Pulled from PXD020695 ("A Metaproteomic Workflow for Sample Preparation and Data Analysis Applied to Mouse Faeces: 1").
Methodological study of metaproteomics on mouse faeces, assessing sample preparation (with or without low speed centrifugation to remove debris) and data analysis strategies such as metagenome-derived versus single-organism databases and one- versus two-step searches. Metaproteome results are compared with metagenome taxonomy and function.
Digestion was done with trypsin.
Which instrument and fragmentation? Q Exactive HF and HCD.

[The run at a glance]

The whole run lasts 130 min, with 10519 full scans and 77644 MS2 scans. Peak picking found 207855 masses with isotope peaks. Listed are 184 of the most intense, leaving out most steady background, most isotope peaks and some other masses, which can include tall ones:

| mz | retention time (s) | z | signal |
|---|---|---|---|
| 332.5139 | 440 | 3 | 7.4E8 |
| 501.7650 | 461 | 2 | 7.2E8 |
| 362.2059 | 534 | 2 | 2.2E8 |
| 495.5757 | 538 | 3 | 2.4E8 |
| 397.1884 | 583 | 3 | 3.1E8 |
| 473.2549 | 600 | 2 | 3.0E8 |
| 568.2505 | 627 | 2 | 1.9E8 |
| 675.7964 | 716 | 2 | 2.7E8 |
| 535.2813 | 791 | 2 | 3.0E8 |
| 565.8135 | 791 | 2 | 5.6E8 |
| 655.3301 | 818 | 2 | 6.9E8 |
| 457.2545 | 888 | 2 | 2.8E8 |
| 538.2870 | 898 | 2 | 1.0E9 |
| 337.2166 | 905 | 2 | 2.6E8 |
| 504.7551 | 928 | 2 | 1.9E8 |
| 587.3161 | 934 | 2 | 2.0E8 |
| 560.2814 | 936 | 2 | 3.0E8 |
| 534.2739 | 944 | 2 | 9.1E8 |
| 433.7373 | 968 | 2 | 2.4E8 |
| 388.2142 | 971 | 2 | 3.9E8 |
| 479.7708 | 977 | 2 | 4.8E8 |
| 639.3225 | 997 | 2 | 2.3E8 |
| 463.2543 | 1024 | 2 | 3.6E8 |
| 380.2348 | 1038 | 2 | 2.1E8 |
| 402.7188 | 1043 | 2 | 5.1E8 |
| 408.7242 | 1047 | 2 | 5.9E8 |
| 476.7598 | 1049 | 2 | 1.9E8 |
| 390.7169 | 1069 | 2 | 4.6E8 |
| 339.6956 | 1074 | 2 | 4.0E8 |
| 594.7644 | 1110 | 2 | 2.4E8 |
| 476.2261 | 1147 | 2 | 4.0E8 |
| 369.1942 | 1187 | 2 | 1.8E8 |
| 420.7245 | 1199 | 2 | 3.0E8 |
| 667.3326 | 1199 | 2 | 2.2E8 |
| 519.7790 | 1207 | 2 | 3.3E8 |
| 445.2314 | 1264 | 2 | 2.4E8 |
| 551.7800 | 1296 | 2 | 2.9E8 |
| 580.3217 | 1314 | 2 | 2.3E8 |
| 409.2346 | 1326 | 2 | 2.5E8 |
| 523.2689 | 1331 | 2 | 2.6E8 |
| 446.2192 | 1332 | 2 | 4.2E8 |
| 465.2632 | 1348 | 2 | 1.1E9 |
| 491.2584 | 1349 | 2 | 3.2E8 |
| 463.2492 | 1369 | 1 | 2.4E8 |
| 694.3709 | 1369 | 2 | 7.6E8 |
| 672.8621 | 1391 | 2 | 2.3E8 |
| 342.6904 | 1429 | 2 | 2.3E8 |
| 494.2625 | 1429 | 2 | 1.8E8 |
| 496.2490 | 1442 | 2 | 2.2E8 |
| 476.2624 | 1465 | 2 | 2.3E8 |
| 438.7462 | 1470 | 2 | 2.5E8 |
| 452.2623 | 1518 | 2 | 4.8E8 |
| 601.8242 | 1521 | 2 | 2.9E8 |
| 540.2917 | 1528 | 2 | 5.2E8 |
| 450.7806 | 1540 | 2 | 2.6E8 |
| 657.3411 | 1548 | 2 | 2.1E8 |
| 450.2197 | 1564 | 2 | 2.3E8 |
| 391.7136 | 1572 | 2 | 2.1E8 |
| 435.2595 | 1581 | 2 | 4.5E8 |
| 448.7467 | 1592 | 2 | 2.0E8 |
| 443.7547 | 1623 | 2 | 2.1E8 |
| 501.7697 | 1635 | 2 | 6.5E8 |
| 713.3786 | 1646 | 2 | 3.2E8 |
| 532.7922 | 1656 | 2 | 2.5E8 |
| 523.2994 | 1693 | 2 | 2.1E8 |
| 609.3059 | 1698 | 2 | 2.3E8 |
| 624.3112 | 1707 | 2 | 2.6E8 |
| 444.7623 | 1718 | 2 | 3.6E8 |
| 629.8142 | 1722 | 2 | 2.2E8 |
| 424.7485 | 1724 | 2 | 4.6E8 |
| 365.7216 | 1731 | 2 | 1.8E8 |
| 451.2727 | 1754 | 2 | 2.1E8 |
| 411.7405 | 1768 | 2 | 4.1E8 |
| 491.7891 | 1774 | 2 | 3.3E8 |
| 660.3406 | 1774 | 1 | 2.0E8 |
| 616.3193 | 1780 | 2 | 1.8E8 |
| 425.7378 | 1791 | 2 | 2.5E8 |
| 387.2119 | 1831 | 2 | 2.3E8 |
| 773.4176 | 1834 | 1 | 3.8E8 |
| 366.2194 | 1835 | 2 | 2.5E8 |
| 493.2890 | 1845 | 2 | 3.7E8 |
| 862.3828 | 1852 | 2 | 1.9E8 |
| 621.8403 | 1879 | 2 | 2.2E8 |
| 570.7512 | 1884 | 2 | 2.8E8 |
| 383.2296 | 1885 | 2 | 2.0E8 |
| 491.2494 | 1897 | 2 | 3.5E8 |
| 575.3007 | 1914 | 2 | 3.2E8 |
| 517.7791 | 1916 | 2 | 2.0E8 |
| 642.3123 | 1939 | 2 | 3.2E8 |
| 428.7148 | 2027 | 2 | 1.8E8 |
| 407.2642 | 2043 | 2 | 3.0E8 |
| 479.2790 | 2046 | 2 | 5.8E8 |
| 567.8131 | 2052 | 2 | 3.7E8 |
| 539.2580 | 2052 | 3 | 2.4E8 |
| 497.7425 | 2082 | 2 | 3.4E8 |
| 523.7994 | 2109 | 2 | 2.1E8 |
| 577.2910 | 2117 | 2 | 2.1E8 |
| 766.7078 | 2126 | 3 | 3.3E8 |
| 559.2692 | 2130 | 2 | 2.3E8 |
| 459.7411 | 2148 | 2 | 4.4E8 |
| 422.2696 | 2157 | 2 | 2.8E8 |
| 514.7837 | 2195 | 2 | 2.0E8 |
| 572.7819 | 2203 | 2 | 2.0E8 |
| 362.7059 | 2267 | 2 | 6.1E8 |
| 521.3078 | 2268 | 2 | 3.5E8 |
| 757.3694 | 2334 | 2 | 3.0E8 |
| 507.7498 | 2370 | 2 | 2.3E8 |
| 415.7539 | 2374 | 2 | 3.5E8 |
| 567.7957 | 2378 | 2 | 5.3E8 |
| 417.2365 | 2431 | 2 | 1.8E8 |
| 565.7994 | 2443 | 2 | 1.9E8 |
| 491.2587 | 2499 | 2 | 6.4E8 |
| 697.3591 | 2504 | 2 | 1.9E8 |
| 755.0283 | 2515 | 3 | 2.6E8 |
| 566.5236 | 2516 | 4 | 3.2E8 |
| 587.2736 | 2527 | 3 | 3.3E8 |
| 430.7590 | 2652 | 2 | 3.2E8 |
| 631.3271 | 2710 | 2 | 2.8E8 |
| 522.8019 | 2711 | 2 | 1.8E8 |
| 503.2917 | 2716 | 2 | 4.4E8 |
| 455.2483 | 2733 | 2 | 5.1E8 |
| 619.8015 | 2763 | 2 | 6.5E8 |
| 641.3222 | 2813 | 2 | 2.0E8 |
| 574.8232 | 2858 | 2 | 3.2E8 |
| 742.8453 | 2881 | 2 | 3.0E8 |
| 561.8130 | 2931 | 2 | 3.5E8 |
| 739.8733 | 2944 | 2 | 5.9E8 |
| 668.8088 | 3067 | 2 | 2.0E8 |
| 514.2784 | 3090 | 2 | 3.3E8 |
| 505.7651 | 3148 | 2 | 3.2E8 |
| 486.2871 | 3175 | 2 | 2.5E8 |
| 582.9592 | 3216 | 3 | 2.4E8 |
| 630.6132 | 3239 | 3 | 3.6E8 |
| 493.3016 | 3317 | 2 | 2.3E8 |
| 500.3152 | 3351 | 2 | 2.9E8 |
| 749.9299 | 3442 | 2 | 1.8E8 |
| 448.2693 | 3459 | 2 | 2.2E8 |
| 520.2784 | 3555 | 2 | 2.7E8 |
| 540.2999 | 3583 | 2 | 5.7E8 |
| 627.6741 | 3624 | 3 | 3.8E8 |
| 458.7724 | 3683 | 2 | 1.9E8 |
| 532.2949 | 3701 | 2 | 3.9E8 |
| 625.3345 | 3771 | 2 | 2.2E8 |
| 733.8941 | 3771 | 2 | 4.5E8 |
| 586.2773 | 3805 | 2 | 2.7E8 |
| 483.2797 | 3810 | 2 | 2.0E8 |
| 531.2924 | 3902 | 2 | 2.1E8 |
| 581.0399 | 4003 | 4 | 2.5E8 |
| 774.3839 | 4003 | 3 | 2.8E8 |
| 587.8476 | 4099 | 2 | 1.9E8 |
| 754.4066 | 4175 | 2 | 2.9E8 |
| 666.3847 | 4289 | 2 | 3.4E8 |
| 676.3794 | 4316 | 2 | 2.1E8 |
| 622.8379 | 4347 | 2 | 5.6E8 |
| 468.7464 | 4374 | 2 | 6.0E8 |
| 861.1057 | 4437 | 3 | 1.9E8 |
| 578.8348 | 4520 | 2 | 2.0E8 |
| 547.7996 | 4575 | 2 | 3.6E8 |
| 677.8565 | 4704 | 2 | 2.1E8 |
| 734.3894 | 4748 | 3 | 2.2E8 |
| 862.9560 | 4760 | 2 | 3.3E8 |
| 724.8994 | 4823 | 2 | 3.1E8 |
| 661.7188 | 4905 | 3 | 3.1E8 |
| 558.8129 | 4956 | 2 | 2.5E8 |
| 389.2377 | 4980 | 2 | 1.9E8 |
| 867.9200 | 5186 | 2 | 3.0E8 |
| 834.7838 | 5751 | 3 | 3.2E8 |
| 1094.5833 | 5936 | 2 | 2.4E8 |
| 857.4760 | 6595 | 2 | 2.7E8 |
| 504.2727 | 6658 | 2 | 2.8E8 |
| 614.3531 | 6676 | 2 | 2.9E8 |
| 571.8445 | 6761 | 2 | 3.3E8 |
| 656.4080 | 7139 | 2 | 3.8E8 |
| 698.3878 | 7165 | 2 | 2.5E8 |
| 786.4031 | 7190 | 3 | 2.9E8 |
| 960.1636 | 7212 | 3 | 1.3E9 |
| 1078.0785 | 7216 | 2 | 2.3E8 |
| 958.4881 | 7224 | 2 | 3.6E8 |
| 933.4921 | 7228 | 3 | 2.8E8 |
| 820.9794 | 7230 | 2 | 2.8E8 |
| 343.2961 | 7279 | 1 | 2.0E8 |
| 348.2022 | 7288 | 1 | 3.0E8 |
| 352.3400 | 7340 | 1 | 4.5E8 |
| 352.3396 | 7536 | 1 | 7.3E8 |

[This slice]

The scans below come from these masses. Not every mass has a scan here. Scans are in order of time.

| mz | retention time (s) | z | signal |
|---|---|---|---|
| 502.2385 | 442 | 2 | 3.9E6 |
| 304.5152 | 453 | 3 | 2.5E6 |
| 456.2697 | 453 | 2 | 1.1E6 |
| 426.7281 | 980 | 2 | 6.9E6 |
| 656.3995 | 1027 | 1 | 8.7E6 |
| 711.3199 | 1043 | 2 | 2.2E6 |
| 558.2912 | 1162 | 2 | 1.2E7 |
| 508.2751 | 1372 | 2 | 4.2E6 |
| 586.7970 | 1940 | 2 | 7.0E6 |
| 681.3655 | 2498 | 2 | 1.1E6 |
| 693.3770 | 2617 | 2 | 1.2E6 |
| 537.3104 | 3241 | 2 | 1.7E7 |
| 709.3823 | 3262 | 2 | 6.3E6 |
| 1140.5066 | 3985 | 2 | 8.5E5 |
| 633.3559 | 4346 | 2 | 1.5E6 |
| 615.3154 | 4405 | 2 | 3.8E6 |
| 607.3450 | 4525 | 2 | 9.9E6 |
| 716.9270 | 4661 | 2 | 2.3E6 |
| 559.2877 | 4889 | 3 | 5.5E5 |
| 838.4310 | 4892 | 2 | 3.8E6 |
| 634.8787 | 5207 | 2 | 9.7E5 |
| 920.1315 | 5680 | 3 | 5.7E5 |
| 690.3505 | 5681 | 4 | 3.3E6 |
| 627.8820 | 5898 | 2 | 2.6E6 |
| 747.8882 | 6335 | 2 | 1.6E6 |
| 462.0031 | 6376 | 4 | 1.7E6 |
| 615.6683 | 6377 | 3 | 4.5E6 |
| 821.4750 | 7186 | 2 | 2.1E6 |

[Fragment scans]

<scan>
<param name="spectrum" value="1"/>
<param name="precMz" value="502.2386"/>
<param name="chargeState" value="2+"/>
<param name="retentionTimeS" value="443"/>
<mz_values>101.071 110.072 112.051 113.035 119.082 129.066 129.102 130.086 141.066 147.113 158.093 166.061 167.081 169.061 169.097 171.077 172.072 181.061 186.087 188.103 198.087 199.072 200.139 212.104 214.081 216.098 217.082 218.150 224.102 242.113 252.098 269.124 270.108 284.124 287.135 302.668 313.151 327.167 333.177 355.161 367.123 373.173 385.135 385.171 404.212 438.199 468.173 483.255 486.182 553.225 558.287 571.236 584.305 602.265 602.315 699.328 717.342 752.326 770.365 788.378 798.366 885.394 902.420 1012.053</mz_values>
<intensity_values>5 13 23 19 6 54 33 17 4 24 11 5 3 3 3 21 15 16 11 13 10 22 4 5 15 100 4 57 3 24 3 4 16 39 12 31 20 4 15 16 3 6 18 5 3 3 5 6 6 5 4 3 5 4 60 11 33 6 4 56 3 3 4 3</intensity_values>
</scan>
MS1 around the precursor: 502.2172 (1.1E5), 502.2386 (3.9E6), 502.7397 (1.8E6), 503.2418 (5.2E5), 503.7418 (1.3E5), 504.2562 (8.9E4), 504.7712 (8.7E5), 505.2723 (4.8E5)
Top hit: TNADTPADAK
Assignment confidence: 99%
Other contenders: none
Fragment matches: 147.11 is y1 | 218.15 is y2 | 333.18 is y3 | 404.21 is y4 | 602.32 is y6 | 717.34 is y7 | 788.38 is y8 | 902.42 is y9 | 216.10 is b2 | 287.14 is b3 | 129.10 is y1-H2O | 130.09 is y1-NH3 | 200.14 is y2-H2O | 483.26 is y5-H2O | 584.31 is y6-H2O | 699.33 is y7-H2O | 770.37 is y8-H2O | 885.39 is y9-NH3 | 198.09 is b2-H2O | 199.07 is b2-NH3 | 269.12 is b3-H2O | 270.11 is b3-NH3 | 385.14 is b4-NH3 | 486.18 is b5-NH3 | 188.10 is a2 | 158.09 is int(NA-CO) | 169.10 is int(PA) | 186.09 is int(NA) | 217.08 is int(DT) | 284.12 is int(PAD) | 355.16 is int(PADA) | 385.17 is int(ADTP)

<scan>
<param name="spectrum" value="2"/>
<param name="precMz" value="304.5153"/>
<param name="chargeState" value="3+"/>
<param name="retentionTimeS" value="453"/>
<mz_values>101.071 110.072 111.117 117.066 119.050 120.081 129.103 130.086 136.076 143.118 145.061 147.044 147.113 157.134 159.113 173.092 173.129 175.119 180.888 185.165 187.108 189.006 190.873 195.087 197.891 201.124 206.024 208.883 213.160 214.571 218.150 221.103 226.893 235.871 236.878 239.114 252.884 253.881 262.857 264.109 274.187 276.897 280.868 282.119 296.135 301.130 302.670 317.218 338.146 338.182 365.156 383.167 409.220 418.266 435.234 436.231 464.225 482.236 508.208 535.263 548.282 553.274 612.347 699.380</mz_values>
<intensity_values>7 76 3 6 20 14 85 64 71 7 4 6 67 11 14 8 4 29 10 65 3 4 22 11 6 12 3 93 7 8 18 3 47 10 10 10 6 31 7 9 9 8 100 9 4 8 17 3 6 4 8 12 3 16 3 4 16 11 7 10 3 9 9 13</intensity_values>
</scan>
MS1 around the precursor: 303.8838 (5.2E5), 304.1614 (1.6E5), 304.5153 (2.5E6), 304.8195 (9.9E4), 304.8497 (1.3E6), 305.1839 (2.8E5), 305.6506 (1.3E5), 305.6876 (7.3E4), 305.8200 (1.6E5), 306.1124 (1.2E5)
Top hit: LVSGHTVAK
Assignment confidence: 99%
Other contenders: none
Fragment matches: 147.11 is y1 | 218.15 is y2 | 317.22 is y3 | 159.11 is y3++ | 418.27 is y4 | 612.35 is y6 | 699.38 is y7 | 213.16 is b2 | 129.10 is y1-H2O | 130.09 is y1-NH3 | 201.12 is y2-NH3 | 185.17 is a2 | 264.11 is int(SGH-H2O) | 282.12 is int(SGH) | 296.14 is int(GHT) | 338.18 is int(HTV) | 383.17 is int(SGHT) | 409.22 is int(HTVA) | 110.07 is imm H

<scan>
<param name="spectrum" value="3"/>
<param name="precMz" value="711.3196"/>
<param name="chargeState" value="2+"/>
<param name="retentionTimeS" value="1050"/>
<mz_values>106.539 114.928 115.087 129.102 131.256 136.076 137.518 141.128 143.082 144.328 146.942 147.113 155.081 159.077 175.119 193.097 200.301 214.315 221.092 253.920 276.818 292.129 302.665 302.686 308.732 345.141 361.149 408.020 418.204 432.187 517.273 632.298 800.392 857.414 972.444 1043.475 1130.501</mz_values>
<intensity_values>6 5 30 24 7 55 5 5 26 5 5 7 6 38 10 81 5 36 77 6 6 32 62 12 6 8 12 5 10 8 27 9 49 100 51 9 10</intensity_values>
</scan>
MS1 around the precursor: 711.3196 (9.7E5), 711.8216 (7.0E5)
Top hit: GYASADGPADVNER
Assignment confidence: 99%
Other contenders: none
Fragment matches: 175.12 is y1 | 418.20 is y3 | 517.27 is y4 | 632.30 is y5 | 800.39 is y7 | 857.41 is y8 | 972.44 is y9 | 1043.48 is y10 | 1130.50 is y11 | 221.09 is b2 | 292.13 is b3 | 361.15 is b4-H2O | 432.19 is b5-H2O | 193.10 is a2 | 155.08 is int(GP) | 159.08 is int(AS) | 345.14 is int(ASAD) | 136.08 is imm Y

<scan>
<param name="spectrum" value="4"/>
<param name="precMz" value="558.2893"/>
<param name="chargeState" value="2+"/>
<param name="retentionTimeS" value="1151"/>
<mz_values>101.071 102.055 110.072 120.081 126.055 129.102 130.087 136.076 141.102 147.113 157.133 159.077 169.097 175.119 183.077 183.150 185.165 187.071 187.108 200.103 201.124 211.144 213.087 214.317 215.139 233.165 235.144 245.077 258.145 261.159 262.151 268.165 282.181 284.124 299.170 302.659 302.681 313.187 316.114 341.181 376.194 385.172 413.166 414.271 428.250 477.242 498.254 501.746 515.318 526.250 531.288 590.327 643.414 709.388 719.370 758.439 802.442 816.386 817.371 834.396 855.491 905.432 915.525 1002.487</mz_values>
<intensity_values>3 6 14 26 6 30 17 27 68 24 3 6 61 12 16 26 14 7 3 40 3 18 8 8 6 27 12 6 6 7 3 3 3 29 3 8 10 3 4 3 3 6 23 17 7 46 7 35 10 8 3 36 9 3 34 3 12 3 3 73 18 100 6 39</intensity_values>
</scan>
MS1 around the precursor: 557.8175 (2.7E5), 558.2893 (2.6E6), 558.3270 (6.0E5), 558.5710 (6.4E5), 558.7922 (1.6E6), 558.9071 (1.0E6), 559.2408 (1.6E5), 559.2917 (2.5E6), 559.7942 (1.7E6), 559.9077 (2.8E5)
Top hit: IPADEITNSR
Assignment confidence: 99%
Other contenders: none
Fragment matches: 175.12 is y1 | 262.15 is y2 | 376.19 is y3 | 477.24 is y4 | 590.33 is y5 | 719.37 is y6 | 834.40 is y7 | 905.43 is y8 | 1002.49 is y9 | 501.75 is y9++ | 211.14 is b2 | 282.18 is b3 | 526.25 is b5 | 816.39 is y7-H2O | 817.37 is y7-NH3 | 183.15 is a2 | 498.25 is a5 | 141.10 is int(PA-CO) | 159.08 is int(AD-CO) | 169.10 is int(PA) | 187.07 is int(AD) | 215.14 is int(IT) | 245.08 is int(DE) | 284.12 is int(PAD) | 316.11 is int(ADE) | 413.17 is int(PADE) | 102.06 is imm E

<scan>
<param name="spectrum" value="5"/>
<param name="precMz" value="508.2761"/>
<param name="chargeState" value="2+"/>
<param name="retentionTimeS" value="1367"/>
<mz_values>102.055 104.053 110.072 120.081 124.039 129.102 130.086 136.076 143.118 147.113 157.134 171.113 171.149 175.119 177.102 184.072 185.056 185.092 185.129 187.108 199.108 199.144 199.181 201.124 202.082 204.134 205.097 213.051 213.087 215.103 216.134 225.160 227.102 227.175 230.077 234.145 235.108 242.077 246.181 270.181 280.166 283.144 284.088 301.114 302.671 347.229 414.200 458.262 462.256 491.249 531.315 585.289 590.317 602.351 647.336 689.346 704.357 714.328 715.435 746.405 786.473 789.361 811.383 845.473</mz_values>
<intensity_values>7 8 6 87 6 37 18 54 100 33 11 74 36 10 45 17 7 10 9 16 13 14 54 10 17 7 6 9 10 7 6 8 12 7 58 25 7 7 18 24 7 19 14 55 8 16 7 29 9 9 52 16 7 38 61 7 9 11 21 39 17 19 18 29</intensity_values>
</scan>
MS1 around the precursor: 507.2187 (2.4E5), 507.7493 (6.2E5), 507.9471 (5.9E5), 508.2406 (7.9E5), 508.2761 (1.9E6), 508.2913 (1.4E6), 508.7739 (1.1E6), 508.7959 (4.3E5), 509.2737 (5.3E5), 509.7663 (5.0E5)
Top hit: NDALAPSISK
Assignment confidence: 99%
Other contenders: none
Fragment matches: 147.11 is y1 | 234.15 is y2 | 347.23 is y3 | 531.32 is y5 | 602.35 is y6 | 715.44 is y7 | 786.47 is y8 | 230.08 is b2 | 301.11 is b3 | 414.20 is b4 | 129.10 is y1-H2O | 130.09 is y1-NH3 | 216.13 is y2-H2O | 213.05 is b2-NH3 | 284.09 is b3-NH3 | 202.08 is a2

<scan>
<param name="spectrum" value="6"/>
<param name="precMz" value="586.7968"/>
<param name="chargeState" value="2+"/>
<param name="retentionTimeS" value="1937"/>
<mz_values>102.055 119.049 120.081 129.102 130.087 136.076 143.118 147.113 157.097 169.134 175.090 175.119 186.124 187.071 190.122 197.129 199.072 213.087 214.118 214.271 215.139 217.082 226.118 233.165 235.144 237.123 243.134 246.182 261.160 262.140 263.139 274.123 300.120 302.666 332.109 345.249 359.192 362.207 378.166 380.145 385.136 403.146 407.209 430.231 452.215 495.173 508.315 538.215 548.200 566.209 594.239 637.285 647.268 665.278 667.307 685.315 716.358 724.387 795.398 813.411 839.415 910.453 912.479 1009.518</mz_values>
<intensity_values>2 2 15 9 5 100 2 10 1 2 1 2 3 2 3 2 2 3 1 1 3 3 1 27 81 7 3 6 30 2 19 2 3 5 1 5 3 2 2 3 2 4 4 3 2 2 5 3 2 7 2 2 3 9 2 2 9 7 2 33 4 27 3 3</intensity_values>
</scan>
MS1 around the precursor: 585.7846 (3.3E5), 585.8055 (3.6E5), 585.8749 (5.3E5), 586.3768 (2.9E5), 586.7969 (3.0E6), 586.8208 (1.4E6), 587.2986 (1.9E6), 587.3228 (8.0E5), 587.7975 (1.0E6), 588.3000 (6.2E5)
Top hit: YVADTDYVVK
Assignment confidence: 99%
Other contenders: none
Fragment matches: 147.11 is y1 | 246.18 is y2 | 345.25 is y3 | 508.32 is y4 | 724.39 is y6 | 839.42 is y7 | 910.45 is y8 | 1009.52 is y9 | 263.14 is b2 | 665.28 is b6 | 129.10 is y1-H2O | 130.09 is y1-NH3 | 647.27 is b6-H2O | 235.14 is a2 | 637.29 is a6 | 187.07 is int(AD) | 199.07 is int(DT-H2O) | 217.08 is int(DT) | 332.11 is int(DTD) | 362.21 is int(YVV) | 378.17 is int(DYV) | 380.15 is int(TDY) | 403.15 is int(ADTD) | 495.17 is int(DTDY) | 136.08 is imm Y

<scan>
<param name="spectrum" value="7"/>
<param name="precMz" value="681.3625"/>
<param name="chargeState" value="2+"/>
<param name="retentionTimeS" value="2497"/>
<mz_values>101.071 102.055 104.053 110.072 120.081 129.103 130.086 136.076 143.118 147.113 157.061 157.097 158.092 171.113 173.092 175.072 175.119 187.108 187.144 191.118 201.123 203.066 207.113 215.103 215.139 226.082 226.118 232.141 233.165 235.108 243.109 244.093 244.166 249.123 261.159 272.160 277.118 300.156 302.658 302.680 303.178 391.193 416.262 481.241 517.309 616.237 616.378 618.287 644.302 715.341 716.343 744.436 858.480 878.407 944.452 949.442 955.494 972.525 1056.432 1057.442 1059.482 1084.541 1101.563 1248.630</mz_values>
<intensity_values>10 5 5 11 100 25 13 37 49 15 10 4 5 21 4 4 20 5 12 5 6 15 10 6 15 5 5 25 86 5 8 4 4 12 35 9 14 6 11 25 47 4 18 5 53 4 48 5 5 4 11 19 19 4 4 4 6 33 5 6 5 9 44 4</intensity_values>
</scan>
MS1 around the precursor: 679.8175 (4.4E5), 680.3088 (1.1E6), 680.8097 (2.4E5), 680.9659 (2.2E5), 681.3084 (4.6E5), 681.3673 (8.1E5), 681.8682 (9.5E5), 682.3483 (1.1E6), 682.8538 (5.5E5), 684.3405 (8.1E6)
Top hit: IFENNKIQNNK
Assignment confidence: 95%
Other contenders: none
Fragment matches: 147.11 is y1 | 744.44 is y6 | 858.48 is y7 | 972.53 is y8 | 1248.63 is y10 | 261.16 is b2 | 618.29 is b5 | 1101.56 is b9 | 129.10 is y1-H2O | 130.09 is y1-NH3 | 955.49 is y8-NH3 | 1084.54 is b9-NH3 | 233.17 is a2 | 101.07 is imm Q | 102.06 is imm E | 120.08 is imm F

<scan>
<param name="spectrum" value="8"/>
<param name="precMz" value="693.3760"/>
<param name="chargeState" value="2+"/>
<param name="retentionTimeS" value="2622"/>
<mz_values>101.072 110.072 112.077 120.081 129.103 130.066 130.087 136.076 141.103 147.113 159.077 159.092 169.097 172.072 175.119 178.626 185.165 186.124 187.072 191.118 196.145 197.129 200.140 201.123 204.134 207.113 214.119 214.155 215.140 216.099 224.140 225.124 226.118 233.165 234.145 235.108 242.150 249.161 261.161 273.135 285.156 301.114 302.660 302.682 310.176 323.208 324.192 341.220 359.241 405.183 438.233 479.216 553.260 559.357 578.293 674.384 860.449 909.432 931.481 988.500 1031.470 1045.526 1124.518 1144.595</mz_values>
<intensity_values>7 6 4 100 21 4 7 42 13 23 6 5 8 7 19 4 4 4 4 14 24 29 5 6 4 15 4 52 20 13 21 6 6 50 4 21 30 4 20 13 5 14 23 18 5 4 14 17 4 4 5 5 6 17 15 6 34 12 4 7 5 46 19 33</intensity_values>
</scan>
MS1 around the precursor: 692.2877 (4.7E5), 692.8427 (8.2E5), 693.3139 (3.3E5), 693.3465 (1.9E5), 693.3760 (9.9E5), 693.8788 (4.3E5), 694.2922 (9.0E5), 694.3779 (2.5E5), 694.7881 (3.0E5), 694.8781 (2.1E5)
Top hit: QLVGGAGEDTVLAR
Assignment confidence: 99%
Other contenders: none
Fragment matches: 175.12 is y1 | 359.24 is y3 | 559.36 is y5 | 674.38 is y6 | 860.45 is y8 | 931.48 is y9 | 988.50 is y10 | 1045.53 is y11 | 1144.60 is y12 | 242.15 is b2 | 341.22 is b3 | 224.14 is b2-H2O | 225.12 is b2-NH3 | 323.21 is b3-H2O | 324.19 is b3-NH3 | 438.23 is b5-NH3 | 101.07 is a1 | 214.16 is a2 | 214.12 is int(VGG) | 285.16 is int(VGGA)

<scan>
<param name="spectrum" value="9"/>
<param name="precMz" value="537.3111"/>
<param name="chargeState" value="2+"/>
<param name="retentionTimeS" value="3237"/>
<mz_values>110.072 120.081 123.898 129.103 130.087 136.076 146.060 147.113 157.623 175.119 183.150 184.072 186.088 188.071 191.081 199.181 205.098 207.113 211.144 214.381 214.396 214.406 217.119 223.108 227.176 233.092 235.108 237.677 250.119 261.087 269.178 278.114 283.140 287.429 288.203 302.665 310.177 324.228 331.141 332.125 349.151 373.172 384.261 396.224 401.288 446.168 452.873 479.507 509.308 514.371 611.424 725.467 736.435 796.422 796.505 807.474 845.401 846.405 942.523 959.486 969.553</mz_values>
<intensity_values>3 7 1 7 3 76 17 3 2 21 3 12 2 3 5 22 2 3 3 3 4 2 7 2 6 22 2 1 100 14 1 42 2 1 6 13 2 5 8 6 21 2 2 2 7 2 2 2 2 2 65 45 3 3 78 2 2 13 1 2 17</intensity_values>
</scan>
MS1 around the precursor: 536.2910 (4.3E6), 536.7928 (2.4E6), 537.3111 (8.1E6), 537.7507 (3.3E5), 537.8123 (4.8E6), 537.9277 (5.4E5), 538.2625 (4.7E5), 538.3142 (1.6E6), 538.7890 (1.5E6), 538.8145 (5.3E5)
Top hit: NYANPLLLR
Assignment confidence: 99%
Other contenders: none
Fragment matches: 175.12 is y1 | 288.20 is y2 | 401.29 is y3 | 514.37 is y4 | 611.42 is y5 | 725.47 is y6 | 796.51 is y7 | 278.11 is b2 | 349.15 is b3 | 384.26 is y3-NH3 | 261.09 is b2-NH3 | 331.14 is b3-H2O | 332.13 is b3-NH3 | 446.17 is b4-NH3 | 250.12 is a2 | 183.15 is int(PL-CO) | 186.09 is int(AN) | 199.18 is int(LL-CO) | 207.11 is int(YA-CO) | 211.14 is int(PL) | 227.18 is int(LL) | 235.11 is int(YA) | 283.14 is int(ANP) | 324.23 is int(PLL) | 396.22 is int(ANPL) | 136.08 is imm Y

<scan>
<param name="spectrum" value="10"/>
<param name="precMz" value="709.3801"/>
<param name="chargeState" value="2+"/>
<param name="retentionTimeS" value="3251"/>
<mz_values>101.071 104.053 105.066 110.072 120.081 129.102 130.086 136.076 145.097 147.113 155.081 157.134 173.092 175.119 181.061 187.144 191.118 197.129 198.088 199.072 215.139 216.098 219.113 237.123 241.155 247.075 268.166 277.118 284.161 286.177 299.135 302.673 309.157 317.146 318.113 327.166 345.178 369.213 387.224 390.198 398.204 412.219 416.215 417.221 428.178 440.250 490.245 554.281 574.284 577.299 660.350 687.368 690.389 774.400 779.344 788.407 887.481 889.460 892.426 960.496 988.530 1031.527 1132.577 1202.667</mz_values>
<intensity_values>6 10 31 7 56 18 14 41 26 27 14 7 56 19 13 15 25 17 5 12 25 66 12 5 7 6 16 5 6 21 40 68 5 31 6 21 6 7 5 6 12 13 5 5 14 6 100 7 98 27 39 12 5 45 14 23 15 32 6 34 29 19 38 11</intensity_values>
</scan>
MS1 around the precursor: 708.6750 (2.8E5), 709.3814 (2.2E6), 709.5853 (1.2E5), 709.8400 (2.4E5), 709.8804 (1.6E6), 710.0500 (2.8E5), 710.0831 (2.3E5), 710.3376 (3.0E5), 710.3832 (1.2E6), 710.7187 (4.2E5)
Top hit: SQTLTISLPSNEK
Assignment confidence: 99%
Other contenders: none
Fragment matches: 147.11 is y1 | 390.20 is y3 | 574.28 is y5 | 687.37 is y6 | 774.40 is y7 | 887.48 is y8 | 988.53 is y9 | 1202.67 is y11 | 216.10 is b2 | 317.15 is b3 | 129.10 is y1-H2O | 130.09 is y1-NH3 | 198.09 is b2-H2O | 199.07 is b2-NH3 | 299.14 is b3-H2O | 412.22 is b4-H2O | 428.18 is int(PSNE) | 101.07 is imm Q

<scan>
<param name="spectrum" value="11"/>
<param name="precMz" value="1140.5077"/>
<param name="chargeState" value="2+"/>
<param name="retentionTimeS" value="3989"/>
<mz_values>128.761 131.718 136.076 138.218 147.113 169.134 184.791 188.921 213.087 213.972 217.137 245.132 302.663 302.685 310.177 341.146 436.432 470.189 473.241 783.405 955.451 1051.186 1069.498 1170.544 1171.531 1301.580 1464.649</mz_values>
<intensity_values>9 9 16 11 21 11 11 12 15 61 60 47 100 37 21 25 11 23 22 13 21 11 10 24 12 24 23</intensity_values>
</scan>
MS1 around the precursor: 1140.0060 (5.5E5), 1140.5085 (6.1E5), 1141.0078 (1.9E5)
Top hit: LMTPDQEYMTNGDGGPVYYK isolated at M+1
Assignment confidence: 98%
Other contenders: none
Fragment matches: 147.11 is y1 | 310.18 is y2 | 473.24 is y3 | 783.41 is y7 | 955.45 is y9 | 1069.50 is y10 | 1170.54 is y11 | 1301.58 is y12 | 1464.65 is y13 | 245.13 is b2 | 217.14 is a2 | 213.09 is int(PD) | 341.15 is int(PDQ) | 470.19 is int(PDQE) | 136.08 is imm Y

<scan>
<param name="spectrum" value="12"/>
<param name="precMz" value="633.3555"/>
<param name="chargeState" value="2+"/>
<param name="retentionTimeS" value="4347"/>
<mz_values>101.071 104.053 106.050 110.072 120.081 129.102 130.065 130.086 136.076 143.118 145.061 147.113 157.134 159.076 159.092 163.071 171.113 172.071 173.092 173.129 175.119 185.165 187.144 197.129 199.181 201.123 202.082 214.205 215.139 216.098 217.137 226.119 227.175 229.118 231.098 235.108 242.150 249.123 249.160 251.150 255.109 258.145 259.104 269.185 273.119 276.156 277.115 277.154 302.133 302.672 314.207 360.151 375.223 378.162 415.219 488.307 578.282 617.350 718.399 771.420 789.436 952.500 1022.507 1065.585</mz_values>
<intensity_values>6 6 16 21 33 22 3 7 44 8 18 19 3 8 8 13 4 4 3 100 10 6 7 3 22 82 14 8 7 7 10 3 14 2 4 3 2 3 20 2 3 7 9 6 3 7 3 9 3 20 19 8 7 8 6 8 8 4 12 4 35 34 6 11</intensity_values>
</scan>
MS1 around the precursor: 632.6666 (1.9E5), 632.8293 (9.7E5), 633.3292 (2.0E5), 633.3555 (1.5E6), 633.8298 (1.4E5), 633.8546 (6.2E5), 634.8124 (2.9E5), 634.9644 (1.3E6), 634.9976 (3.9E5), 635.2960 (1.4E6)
Top hit: SLLYATELVEK
Assignment confidence: 99%
Other contenders: none
Fragment matches: 147.11 is y1 | 276.16 is y2 | 375.22 is y3 | 488.31 is y4 | 617.35 is y5 | 718.40 is y6 | 789.44 is y7 | 952.50 is y8 | 1065.59 is y9 | 201.12 is b2 | 314.21 is b3 | 129.10 is y1-H2O | 130.09 is y1-NH3 | 258.15 is y2-H2O | 771.42 is y7-H2O | 173.13 is a2 | 173.09 is int(AT) | 199.18 is int(LL-CO) | 227.18 is int(LL) | 229.12 is int(VE) | 231.10 is int(TE) | 235.11 is int(YA) | 249.16 is int(LY-CO) | 277.15 is int(LY) | 302.13 is int(ATE) | 415.22 is int(ATEL) | 136.08 is imm Y

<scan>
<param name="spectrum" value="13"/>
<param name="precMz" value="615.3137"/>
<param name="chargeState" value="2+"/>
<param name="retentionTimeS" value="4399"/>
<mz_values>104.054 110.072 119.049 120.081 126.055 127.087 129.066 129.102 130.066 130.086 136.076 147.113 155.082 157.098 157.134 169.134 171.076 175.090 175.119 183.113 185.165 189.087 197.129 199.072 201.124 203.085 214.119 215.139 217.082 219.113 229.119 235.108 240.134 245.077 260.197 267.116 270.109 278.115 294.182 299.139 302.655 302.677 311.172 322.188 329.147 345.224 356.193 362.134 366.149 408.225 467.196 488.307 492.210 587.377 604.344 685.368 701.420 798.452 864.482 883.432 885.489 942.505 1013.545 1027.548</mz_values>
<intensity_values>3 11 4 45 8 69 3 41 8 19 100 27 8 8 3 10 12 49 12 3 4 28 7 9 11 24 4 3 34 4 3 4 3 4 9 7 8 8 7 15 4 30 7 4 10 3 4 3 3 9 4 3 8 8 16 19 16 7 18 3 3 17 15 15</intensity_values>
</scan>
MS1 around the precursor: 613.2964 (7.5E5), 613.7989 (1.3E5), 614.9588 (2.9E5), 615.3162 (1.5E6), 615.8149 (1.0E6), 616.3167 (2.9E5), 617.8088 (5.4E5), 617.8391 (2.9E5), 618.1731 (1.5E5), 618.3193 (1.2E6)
Top hit: SEAGSLSYIFR
Assignment confidence: 99%
Other contenders: none
Fragment matches: 175.12 is y1 | 322.19 is y2 | 685.37 is y5 | 798.45 is y6 | 885.49 is y7 | 942.51 is y8 | 1013.55 is y9 | 217.08 is b2 | 199.07 is b2-H2O | 270.11 is b3-H2O | 189.09 is a2 | 120.08 is imm F | 136.08 is imm Y

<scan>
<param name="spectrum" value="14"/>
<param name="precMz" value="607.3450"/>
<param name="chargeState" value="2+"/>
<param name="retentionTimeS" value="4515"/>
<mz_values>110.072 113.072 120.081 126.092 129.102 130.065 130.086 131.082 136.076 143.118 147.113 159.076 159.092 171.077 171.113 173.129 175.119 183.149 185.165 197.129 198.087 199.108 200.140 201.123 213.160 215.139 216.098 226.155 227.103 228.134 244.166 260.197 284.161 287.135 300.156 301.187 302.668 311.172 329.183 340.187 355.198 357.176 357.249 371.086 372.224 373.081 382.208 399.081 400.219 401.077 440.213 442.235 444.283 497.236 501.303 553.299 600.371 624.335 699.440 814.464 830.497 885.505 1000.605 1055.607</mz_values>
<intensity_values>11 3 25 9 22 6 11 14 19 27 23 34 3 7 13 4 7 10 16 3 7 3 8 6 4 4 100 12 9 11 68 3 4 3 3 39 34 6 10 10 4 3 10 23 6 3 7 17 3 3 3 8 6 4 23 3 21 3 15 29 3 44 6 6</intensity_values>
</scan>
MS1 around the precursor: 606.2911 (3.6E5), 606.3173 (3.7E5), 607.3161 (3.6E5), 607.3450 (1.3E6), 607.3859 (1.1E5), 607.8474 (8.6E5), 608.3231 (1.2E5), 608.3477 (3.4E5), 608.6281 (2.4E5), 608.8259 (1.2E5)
Top hit: TGGLADVVGSLPK
Assignment confidence: 99%
Other contenders: none
Fragment matches: 147.11 is y1 | 244.17 is y2 | 357.25 is y3 | 444.28 is y4 | 501.30 is y5 | 600.37 is y6 | 699.44 is y7 | 814.46 is y8 | 885.51 is y9 | 1055.61 is y11 | 159.08 is b2 | 216.10 is b3 | 329.18 is b4 | 400.22 is b5 | 129.10 is y1-H2O | 130.09 is y1-NH3 | 226.16 is y2-H2O | 198.09 is b3-H2O | 311.17 is b4-H2O | 382.21 is b5-H2O | 497.24 is b6-H2O | 131.08 is a2 | 301.19 is a4 | 372.22 is a5 | 143.12 is int(GL-CO) | 171.11 is int(GL) | 173.13 is int(SL-CO) | 201.12 is int(SL) | 228.13 is int(GGL) | 300.16 is int(LAD) | 355.20 is int(GSLP) | 357.18 is int(GLAD)

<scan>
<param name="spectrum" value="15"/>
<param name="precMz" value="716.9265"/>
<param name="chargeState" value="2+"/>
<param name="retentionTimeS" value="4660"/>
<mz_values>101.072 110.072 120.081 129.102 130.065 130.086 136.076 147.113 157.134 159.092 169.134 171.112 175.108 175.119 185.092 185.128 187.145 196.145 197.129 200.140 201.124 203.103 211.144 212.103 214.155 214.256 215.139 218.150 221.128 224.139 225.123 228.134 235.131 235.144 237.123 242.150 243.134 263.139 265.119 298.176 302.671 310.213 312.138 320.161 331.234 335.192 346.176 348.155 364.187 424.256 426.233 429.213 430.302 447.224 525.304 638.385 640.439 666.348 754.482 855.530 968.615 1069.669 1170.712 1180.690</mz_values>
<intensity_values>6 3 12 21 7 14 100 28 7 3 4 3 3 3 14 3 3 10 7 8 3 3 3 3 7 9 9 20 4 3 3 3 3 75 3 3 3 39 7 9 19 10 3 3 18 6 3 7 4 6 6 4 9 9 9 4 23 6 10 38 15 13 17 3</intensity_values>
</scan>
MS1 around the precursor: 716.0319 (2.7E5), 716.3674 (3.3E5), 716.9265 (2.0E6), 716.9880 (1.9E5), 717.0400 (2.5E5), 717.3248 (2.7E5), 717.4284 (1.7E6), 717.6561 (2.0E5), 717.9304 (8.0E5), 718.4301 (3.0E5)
Top hit: VYTTLTNPLVIAK
Assignment confidence: 99%
Other contenders: none
Fragment matches: 147.11 is y1 | 218.15 is y2 | 331.23 is y3 | 430.30 is y4 | 640.44 is y6 | 754.48 is y7 | 855.53 is y8 | 968.62 is y9 | 1069.67 is y10 | 1170.71 is y11 | 263.14 is b2 | 364.19 is b3 | 129.10 is y1-H2O | 130.09 is y1-NH3 | 200.14 is y2-H2O | 201.12 is y2-NH3 | 346.18 is b3-H2O | 447.22 is b4-H2O | 235.14 is a2 | 157.13 is int(IA-CO) | 175.11 is int(TT-CO) | 185.09 is int(TT-H2O) | 185.13 is int(IA) | 187.15 is int(TL-CO) | 197.13 is int(TL-H2O) | 203.10 is int(TT) | 211.14 is int(PL) | 212.10 is int(NP) | 215.14 is int(TL) | 237.12 is int(YT-CO) | 265.12 is int(YT) | 310.21 is int(PLV) | 424.26 is int(NPLV) | 426.23 is int(LTNP) | 136.08 is imm Y

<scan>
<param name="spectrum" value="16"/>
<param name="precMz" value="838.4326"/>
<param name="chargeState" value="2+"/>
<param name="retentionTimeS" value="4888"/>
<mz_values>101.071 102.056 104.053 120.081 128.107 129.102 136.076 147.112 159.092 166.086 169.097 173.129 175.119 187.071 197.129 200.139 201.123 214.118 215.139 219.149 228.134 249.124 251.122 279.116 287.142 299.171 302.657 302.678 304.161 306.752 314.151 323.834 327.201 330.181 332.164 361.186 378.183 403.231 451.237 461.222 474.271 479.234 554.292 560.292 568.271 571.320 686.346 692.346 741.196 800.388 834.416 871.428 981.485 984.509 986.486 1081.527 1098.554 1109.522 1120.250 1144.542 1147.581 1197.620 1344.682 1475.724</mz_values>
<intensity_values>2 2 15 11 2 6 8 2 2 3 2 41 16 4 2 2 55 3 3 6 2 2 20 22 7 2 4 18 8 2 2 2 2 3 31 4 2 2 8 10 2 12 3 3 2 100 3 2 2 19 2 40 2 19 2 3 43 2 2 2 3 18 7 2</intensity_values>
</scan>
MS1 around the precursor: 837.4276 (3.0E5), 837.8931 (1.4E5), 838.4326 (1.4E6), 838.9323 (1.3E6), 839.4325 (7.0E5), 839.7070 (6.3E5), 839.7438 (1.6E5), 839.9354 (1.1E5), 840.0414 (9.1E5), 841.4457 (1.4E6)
Top hit: TVMFVNLANDPAVER
Assignment confidence: 99%
Other contenders: none
Fragment matches: 175.12 is y1 | 304.16 is y2 | 403.23 is y3 | 474.27 is y4 | 571.32 is y5 | 686.35 is y6 | 800.39 is y7 | 871.43 is y8 | 984.51 is y9 | 1098.55 is y10 | 1197.62 is y11 | 1344.68 is y12 | 1475.72 is y13 | 201.12 is b2 | 332.16 is b3 | 479.23 is b4 | 692.35 is b6 | 554.29 is y5-NH3 | 1081.53 is y10-NH3 | 314.15 is b3-H2O | 461.22 is b4-H2O | 560.29 is b5-H2O | 173.13 is a2 | 451.24 is a4 | 169.10 is int(PA) | 200.14 is int(NL-CO) | 214.12 is int(VN) | 228.13 is int(NL) | 251.12 is int(MF-CO) | 279.12 is int(MF) | 299.17 is int(NLA) | 327.20 is int(VNL) | 361.19 is int(FVN) | 378.18 is int(VMF) | 102.06 is imm E | 104.05 is imm M | 120.08 is imm F

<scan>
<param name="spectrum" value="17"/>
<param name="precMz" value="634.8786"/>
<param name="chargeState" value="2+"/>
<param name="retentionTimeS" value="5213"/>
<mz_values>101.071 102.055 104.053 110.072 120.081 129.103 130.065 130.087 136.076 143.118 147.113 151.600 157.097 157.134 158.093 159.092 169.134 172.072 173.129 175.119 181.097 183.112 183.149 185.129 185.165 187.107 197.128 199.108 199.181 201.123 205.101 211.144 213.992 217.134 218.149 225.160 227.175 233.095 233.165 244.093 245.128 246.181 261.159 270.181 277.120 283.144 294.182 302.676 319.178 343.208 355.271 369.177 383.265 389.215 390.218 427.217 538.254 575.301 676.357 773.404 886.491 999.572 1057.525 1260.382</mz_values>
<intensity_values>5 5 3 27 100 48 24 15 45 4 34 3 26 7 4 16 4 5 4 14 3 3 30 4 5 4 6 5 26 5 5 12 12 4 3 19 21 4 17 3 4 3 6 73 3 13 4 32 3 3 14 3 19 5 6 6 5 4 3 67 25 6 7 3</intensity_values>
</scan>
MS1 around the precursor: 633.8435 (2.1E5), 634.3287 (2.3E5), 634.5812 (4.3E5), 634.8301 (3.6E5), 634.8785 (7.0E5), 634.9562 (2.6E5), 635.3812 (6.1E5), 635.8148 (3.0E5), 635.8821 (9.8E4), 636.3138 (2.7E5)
Top hit: GVLILPTLDEAK
Assignment confidence: 99%
Other contenders: none
Fragment matches: 147.11 is y1 | 218.15 is y2 | 575.30 is y5 | 676.36 is y6 | 773.40 is y7 | 886.49 is y8 | 999.57 is y9 | 157.10 is b2 | 270.18 is b3 | 383.27 is b4 | 130.09 is y1-NH3 | 201.12 is y2-NH3 | 129.10 is a2 | 355.27 is a4 | 427.22 is int(PTLD) | 102.06 is imm E

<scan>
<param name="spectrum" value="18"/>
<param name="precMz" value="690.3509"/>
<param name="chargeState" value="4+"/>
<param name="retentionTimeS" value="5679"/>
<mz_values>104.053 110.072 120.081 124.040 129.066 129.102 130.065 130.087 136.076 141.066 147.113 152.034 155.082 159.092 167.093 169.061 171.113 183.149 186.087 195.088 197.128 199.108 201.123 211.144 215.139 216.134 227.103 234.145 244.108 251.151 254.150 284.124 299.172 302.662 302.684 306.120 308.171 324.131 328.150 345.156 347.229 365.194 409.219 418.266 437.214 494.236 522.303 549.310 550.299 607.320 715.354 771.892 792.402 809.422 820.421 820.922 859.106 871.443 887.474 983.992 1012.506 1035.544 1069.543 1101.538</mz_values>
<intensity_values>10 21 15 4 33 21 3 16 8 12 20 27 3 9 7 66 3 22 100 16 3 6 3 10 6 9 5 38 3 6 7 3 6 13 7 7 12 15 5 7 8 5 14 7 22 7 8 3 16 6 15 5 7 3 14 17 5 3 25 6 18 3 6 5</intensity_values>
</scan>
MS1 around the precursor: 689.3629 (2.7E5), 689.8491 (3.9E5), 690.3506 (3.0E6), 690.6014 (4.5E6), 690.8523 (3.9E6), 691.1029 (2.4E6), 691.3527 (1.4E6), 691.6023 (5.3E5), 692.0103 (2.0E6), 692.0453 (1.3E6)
Top hit: GQLEGHLGPETPLAMDRFPYMALSK
Assignment confidence: 99%
Other contenders: none
Fragment matches: 147.11 is y1 | 234.15 is y2 | 347.23 is y3 | 418.27 is y4 | 549.31 is y5 | 809.42 is y7 | 715.35 is y12++ | 771.89 is y13++ | 820.42 is y14++ | 983.99 is y17++ | 1012.51 is y18++ | 186.09 is b2 | 299.17 is b3 | 792.40 is b8 | 129.10 is y1-H2O | 130.09 is y1-NH3 | 216.13 is y2-H2O | 201.12 is y4-NH3++ | 169.06 is b2-NH3 | 1101.54 is b11-H2O | 155.08 is int(GP) | 167.09 is int(GH-CO) | 171.11 is int(LG) | 183.15 is int(PL-CO) | 195.09 is int(GH) | 199.11 is int(TP) | 211.14 is int(PL) | 227.10 is int(PE) | 251.15 is int(HL) | 284.12 is int(GPE) | 306.12 is int(EGH-H2O) | 308.17 is int(GHL) | 324.13 is int(EGH) | 328.15 is int(PET) | 365.19 is int(GHLG) | 437.21 is int(LEGH) | 104.05 is imm M | 110.07 is imm H | 120.08 is imm F | 136.08 is imm Y | 820.92 is y14++ iso1

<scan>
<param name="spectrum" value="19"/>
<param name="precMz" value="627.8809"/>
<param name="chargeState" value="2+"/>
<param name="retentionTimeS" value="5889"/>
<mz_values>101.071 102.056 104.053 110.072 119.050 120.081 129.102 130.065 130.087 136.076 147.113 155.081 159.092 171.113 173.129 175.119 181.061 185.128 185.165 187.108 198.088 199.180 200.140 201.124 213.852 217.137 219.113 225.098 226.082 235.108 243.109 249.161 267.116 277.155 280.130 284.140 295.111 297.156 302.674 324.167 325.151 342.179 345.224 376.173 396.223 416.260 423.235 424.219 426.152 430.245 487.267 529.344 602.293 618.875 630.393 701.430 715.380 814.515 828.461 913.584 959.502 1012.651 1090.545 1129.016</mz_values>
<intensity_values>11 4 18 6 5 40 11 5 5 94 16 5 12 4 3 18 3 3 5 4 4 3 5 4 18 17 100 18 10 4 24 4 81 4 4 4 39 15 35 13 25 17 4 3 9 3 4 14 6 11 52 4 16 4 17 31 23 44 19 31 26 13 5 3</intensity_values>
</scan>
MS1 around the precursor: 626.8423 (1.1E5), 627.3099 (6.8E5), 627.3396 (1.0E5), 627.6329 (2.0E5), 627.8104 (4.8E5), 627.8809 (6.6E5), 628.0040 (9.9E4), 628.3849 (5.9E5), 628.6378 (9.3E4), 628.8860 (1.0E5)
Top hit: QNVVLATIAGLR
Assignment confidence: 75%
Other contenders: none
Fragment matches: 175.12 is y1 | 345.22 is y3 | 416.26 is y4 | 529.34 is y5 | 630.39 is y6 | 701.43 is y7 | 814.52 is y8 | 913.58 is y9 | 1012.65 is y10 | 243.11 is b2 | 342.18 is b3 | 225.10 is b2-H2O | 226.08 is b2-NH3 | 324.17 is b3-H2O | 325.15 is b3-NH3 | 423.24 is b4-H2O | 424.22 is b4-NH3 | 101.07 is a1 | 618.88 is prec-H2O++

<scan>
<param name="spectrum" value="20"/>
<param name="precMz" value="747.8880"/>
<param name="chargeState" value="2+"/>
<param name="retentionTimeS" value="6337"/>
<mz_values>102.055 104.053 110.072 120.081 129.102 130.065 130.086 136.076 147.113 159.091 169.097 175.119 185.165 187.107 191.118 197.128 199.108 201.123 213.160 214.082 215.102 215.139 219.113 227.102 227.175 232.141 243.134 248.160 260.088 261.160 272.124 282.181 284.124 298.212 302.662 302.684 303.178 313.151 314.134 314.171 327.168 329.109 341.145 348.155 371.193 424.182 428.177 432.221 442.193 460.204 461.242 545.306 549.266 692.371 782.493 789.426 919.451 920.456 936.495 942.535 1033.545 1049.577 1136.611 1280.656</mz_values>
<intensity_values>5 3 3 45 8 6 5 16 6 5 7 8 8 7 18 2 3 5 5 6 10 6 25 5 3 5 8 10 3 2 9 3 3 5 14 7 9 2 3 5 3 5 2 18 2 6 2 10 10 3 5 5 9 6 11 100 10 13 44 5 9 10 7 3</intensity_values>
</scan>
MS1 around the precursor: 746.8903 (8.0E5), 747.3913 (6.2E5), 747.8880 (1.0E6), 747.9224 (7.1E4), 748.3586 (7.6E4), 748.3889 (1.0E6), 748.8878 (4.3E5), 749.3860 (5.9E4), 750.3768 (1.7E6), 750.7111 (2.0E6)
Top hit: VDGSSLFPFIEAGR
Assignment confidence: 99%
Other contenders: none
Fragment matches: 175.12 is y1 | 232.14 is y2 | 303.18 is y3 | 432.22 is y4 | 545.31 is y5 | 692.37 is y6 | 789.43 is y7 | 936.50 is y8 | 1049.58 is y9 | 1136.61 is y10 | 1280.66 is y12 | 215.10 is b2 | 272.12 is b3 | 341.15 is b4-H2O | 428.18 is b5-H2O | 187.11 is a2 | 201.12 is int(SL) | 215.14 is int(IE-CO) | 243.13 is int(IE) | 260.09 is int(DGS) | 261.16 is int(LF) | 314.17 is int(IEA) | 371.19 is int(IEAG) | 461.24 is int(FIEA) | 102.06 is imm E | 120.08 is imm F

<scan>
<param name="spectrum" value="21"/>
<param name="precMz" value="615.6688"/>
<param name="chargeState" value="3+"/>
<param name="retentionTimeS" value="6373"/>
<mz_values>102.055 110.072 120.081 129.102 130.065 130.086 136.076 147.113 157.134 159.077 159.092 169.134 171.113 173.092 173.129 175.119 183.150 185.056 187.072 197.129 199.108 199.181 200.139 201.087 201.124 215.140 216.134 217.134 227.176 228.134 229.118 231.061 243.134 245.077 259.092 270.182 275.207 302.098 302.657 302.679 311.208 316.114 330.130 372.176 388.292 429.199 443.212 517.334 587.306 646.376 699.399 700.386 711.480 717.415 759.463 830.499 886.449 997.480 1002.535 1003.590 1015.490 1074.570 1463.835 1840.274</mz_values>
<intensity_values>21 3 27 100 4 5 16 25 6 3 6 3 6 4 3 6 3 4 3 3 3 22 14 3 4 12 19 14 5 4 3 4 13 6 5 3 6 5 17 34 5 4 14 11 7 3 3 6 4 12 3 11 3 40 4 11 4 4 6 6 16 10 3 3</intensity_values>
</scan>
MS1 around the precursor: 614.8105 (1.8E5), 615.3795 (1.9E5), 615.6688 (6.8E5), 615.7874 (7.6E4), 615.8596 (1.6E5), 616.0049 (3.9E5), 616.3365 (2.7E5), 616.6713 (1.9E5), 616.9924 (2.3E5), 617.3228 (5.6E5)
Top hit: SKLEELADEIAEEIKK
Assignment confidence: 99%
Other contenders: none
Fragment matches: 147.11 is y1 | 275.21 is y2 | 388.29 is y3 | 517.33 is y4 | 646.38 is y5 | 717.42 is y6 | 830.50 is y7 | 1074.57 is y9 | 216.13 is b2 | 587.31 is b5 | 700.39 is b6 | 886.45 is b8 | 1015.49 is b9 | 129.10 is y1-H2O | 130.09 is y1-NH3 | 699.40 is y6-H2O | 199.11 is b2-NH3 | 311.21 is b3-H2O | 997.48 is b9-H2O | 316.11 is int(ADE) | 330.13 is int(AEE) | 372.18 is int(LEE) | 429.20 is int(ELAD) | 443.21 is int(EELA) | 102.06 is imm E

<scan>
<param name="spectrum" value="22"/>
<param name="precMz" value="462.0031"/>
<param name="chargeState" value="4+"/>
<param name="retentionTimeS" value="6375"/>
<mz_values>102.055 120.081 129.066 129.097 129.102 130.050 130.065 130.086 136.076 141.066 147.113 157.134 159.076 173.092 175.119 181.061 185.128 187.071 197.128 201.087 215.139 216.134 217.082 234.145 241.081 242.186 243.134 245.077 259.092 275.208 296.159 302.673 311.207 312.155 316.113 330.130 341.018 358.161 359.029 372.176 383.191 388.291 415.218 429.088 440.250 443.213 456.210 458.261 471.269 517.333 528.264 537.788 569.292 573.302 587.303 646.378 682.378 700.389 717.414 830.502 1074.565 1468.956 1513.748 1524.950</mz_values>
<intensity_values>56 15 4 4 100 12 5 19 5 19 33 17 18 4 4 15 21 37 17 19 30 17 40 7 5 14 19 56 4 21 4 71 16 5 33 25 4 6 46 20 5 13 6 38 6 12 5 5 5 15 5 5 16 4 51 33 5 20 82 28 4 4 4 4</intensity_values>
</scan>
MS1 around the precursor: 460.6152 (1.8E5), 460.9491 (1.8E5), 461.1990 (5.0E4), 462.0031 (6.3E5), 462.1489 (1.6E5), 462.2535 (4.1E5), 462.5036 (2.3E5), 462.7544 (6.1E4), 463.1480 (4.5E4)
Same neutral mass as scan 21, at another charge and at about the same time. The peaks in common include scan 21's y1, y2, y3, y4, y5, y6, y7 and y9.
Top hit: SKLEELADEIAEEIKK
Assignment confidence: 99%
Other contenders: none
Fragment matches: 147.11 is y1 | 275.21 is y2 | 388.29 is y3 | 517.33 is y4 | 646.38 is y5 | 717.41 is y6 | 830.50 is y7 | 1074.57 is y9 | 537.79 is y9++ | 573.30 is y10++ | 216.13 is b2 | 458.26 is b4 | 587.30 is b5 | 700.39 is b6 | 129.10 is y1-H2O | 130.09 is y1-NH3 | 471.27 is y8-H2O++ | 311.21 is b3-H2O | 440.25 is b4-H2O | 569.29 is b5-H2O | 682.38 is b6-H2O | 316.11 is int(ADE) | 330.13 is int(AEE) | 358.16 is int(DEI) | 372.18 is int(LEE) | 443.21 is int(EELA) | 102.06 is imm E

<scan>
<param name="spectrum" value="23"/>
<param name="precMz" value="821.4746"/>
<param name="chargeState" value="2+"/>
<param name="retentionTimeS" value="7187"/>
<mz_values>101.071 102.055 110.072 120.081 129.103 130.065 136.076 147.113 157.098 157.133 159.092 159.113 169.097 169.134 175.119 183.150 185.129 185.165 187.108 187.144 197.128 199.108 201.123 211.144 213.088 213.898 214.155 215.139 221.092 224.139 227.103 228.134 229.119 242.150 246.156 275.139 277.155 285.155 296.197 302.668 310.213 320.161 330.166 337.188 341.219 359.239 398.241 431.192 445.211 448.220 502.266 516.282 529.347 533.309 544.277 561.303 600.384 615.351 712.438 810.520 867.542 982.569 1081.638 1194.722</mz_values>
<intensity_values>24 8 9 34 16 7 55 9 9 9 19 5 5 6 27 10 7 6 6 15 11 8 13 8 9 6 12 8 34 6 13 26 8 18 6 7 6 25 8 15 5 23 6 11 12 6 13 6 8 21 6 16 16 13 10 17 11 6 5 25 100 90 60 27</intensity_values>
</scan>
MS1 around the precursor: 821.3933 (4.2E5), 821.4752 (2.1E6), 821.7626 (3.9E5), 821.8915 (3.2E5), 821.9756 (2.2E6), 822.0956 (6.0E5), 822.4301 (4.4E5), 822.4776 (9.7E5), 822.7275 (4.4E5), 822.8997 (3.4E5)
Top hit: YGVQLVDGPLAGLLAR
Assignment confidence: 99%
Other contenders: none
Fragment matches: 175.12 is y1 | 246.16 is y2 | 359.24 is y3 | 529.35 is y5 | 600.38 is y6 | 810.52 is y8 | 867.54 is y9 | 982.57 is y10 | 1081.64 is y11 | 1194.72 is y12 | 221.09 is b2 | 320.16 is b3 | 448.22 is b4 | 561.30 is b5 | 431.19 is b4-NH3 | 544.28 is b5-NH3 | 533.31 is a5 | 129.10 is int(GV-CO) | 157.10 is int(GV) | 157.13 is int(LA-CO) | 183.15 is int(PL-CO) | 185.13 is int(LA) | 211.14 is int(PL) | 214.16 is int(QL-CO) | 228.13 is int(VQ) | 242.15 is int(QL) | 285.16 is int(GVQ) | 341.22 is int(VQL) | 398.24 is int(GVQL) | 101.07 is imm Q | 136.08 is imm Y

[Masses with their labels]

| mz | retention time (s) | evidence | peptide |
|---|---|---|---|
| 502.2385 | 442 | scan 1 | TNADTPADAK |
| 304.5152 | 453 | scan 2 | LVSGHTVAK |
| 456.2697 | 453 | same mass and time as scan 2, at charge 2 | LVSGHTVAK |
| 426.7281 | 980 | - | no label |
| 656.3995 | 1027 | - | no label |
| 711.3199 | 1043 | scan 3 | GYASADGPADVNER |
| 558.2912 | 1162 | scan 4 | IPADEITNSR |
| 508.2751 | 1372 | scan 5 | NDALAPSISK |
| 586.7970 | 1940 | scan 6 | YVADTDYVVK |
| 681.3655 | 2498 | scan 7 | IFENNKIQNNK |
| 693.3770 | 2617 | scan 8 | QLVGGAGEDTVLAR |
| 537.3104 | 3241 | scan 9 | NYANPLLLR |
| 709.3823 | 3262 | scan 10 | SQTLTISLPSNEK |
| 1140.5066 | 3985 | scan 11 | LMTPDQEYMTNGDGGPVYYK isolated at M+1 |
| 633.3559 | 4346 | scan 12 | SLLYATELVEK |
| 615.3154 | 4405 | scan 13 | SEAGSLSYIFR |
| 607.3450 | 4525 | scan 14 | TGGLADVVGSLPK |
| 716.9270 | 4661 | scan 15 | VYTTLTNPLVIAK |
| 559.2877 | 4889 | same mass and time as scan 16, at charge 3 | TVMFVNLANDPAVER |
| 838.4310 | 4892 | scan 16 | TVMFVNLANDPAVER |
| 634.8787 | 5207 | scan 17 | GVLILPTLDEAK |
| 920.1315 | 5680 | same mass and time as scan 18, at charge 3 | GQLEGHLGPETPLAMDRFPYMALSK |
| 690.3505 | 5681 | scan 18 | GQLEGHLGPETPLAMDRFPYMALSK |
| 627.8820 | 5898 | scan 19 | QNVVLATIAGLR (uncertain) |
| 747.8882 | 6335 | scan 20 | VDGSSLFPFIEAGR |
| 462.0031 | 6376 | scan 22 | SKLEELADEIAEEIKK |
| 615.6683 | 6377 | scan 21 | SKLEELADEIAEEIKK |
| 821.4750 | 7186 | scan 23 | YGVQLVDGPLAGLLAR |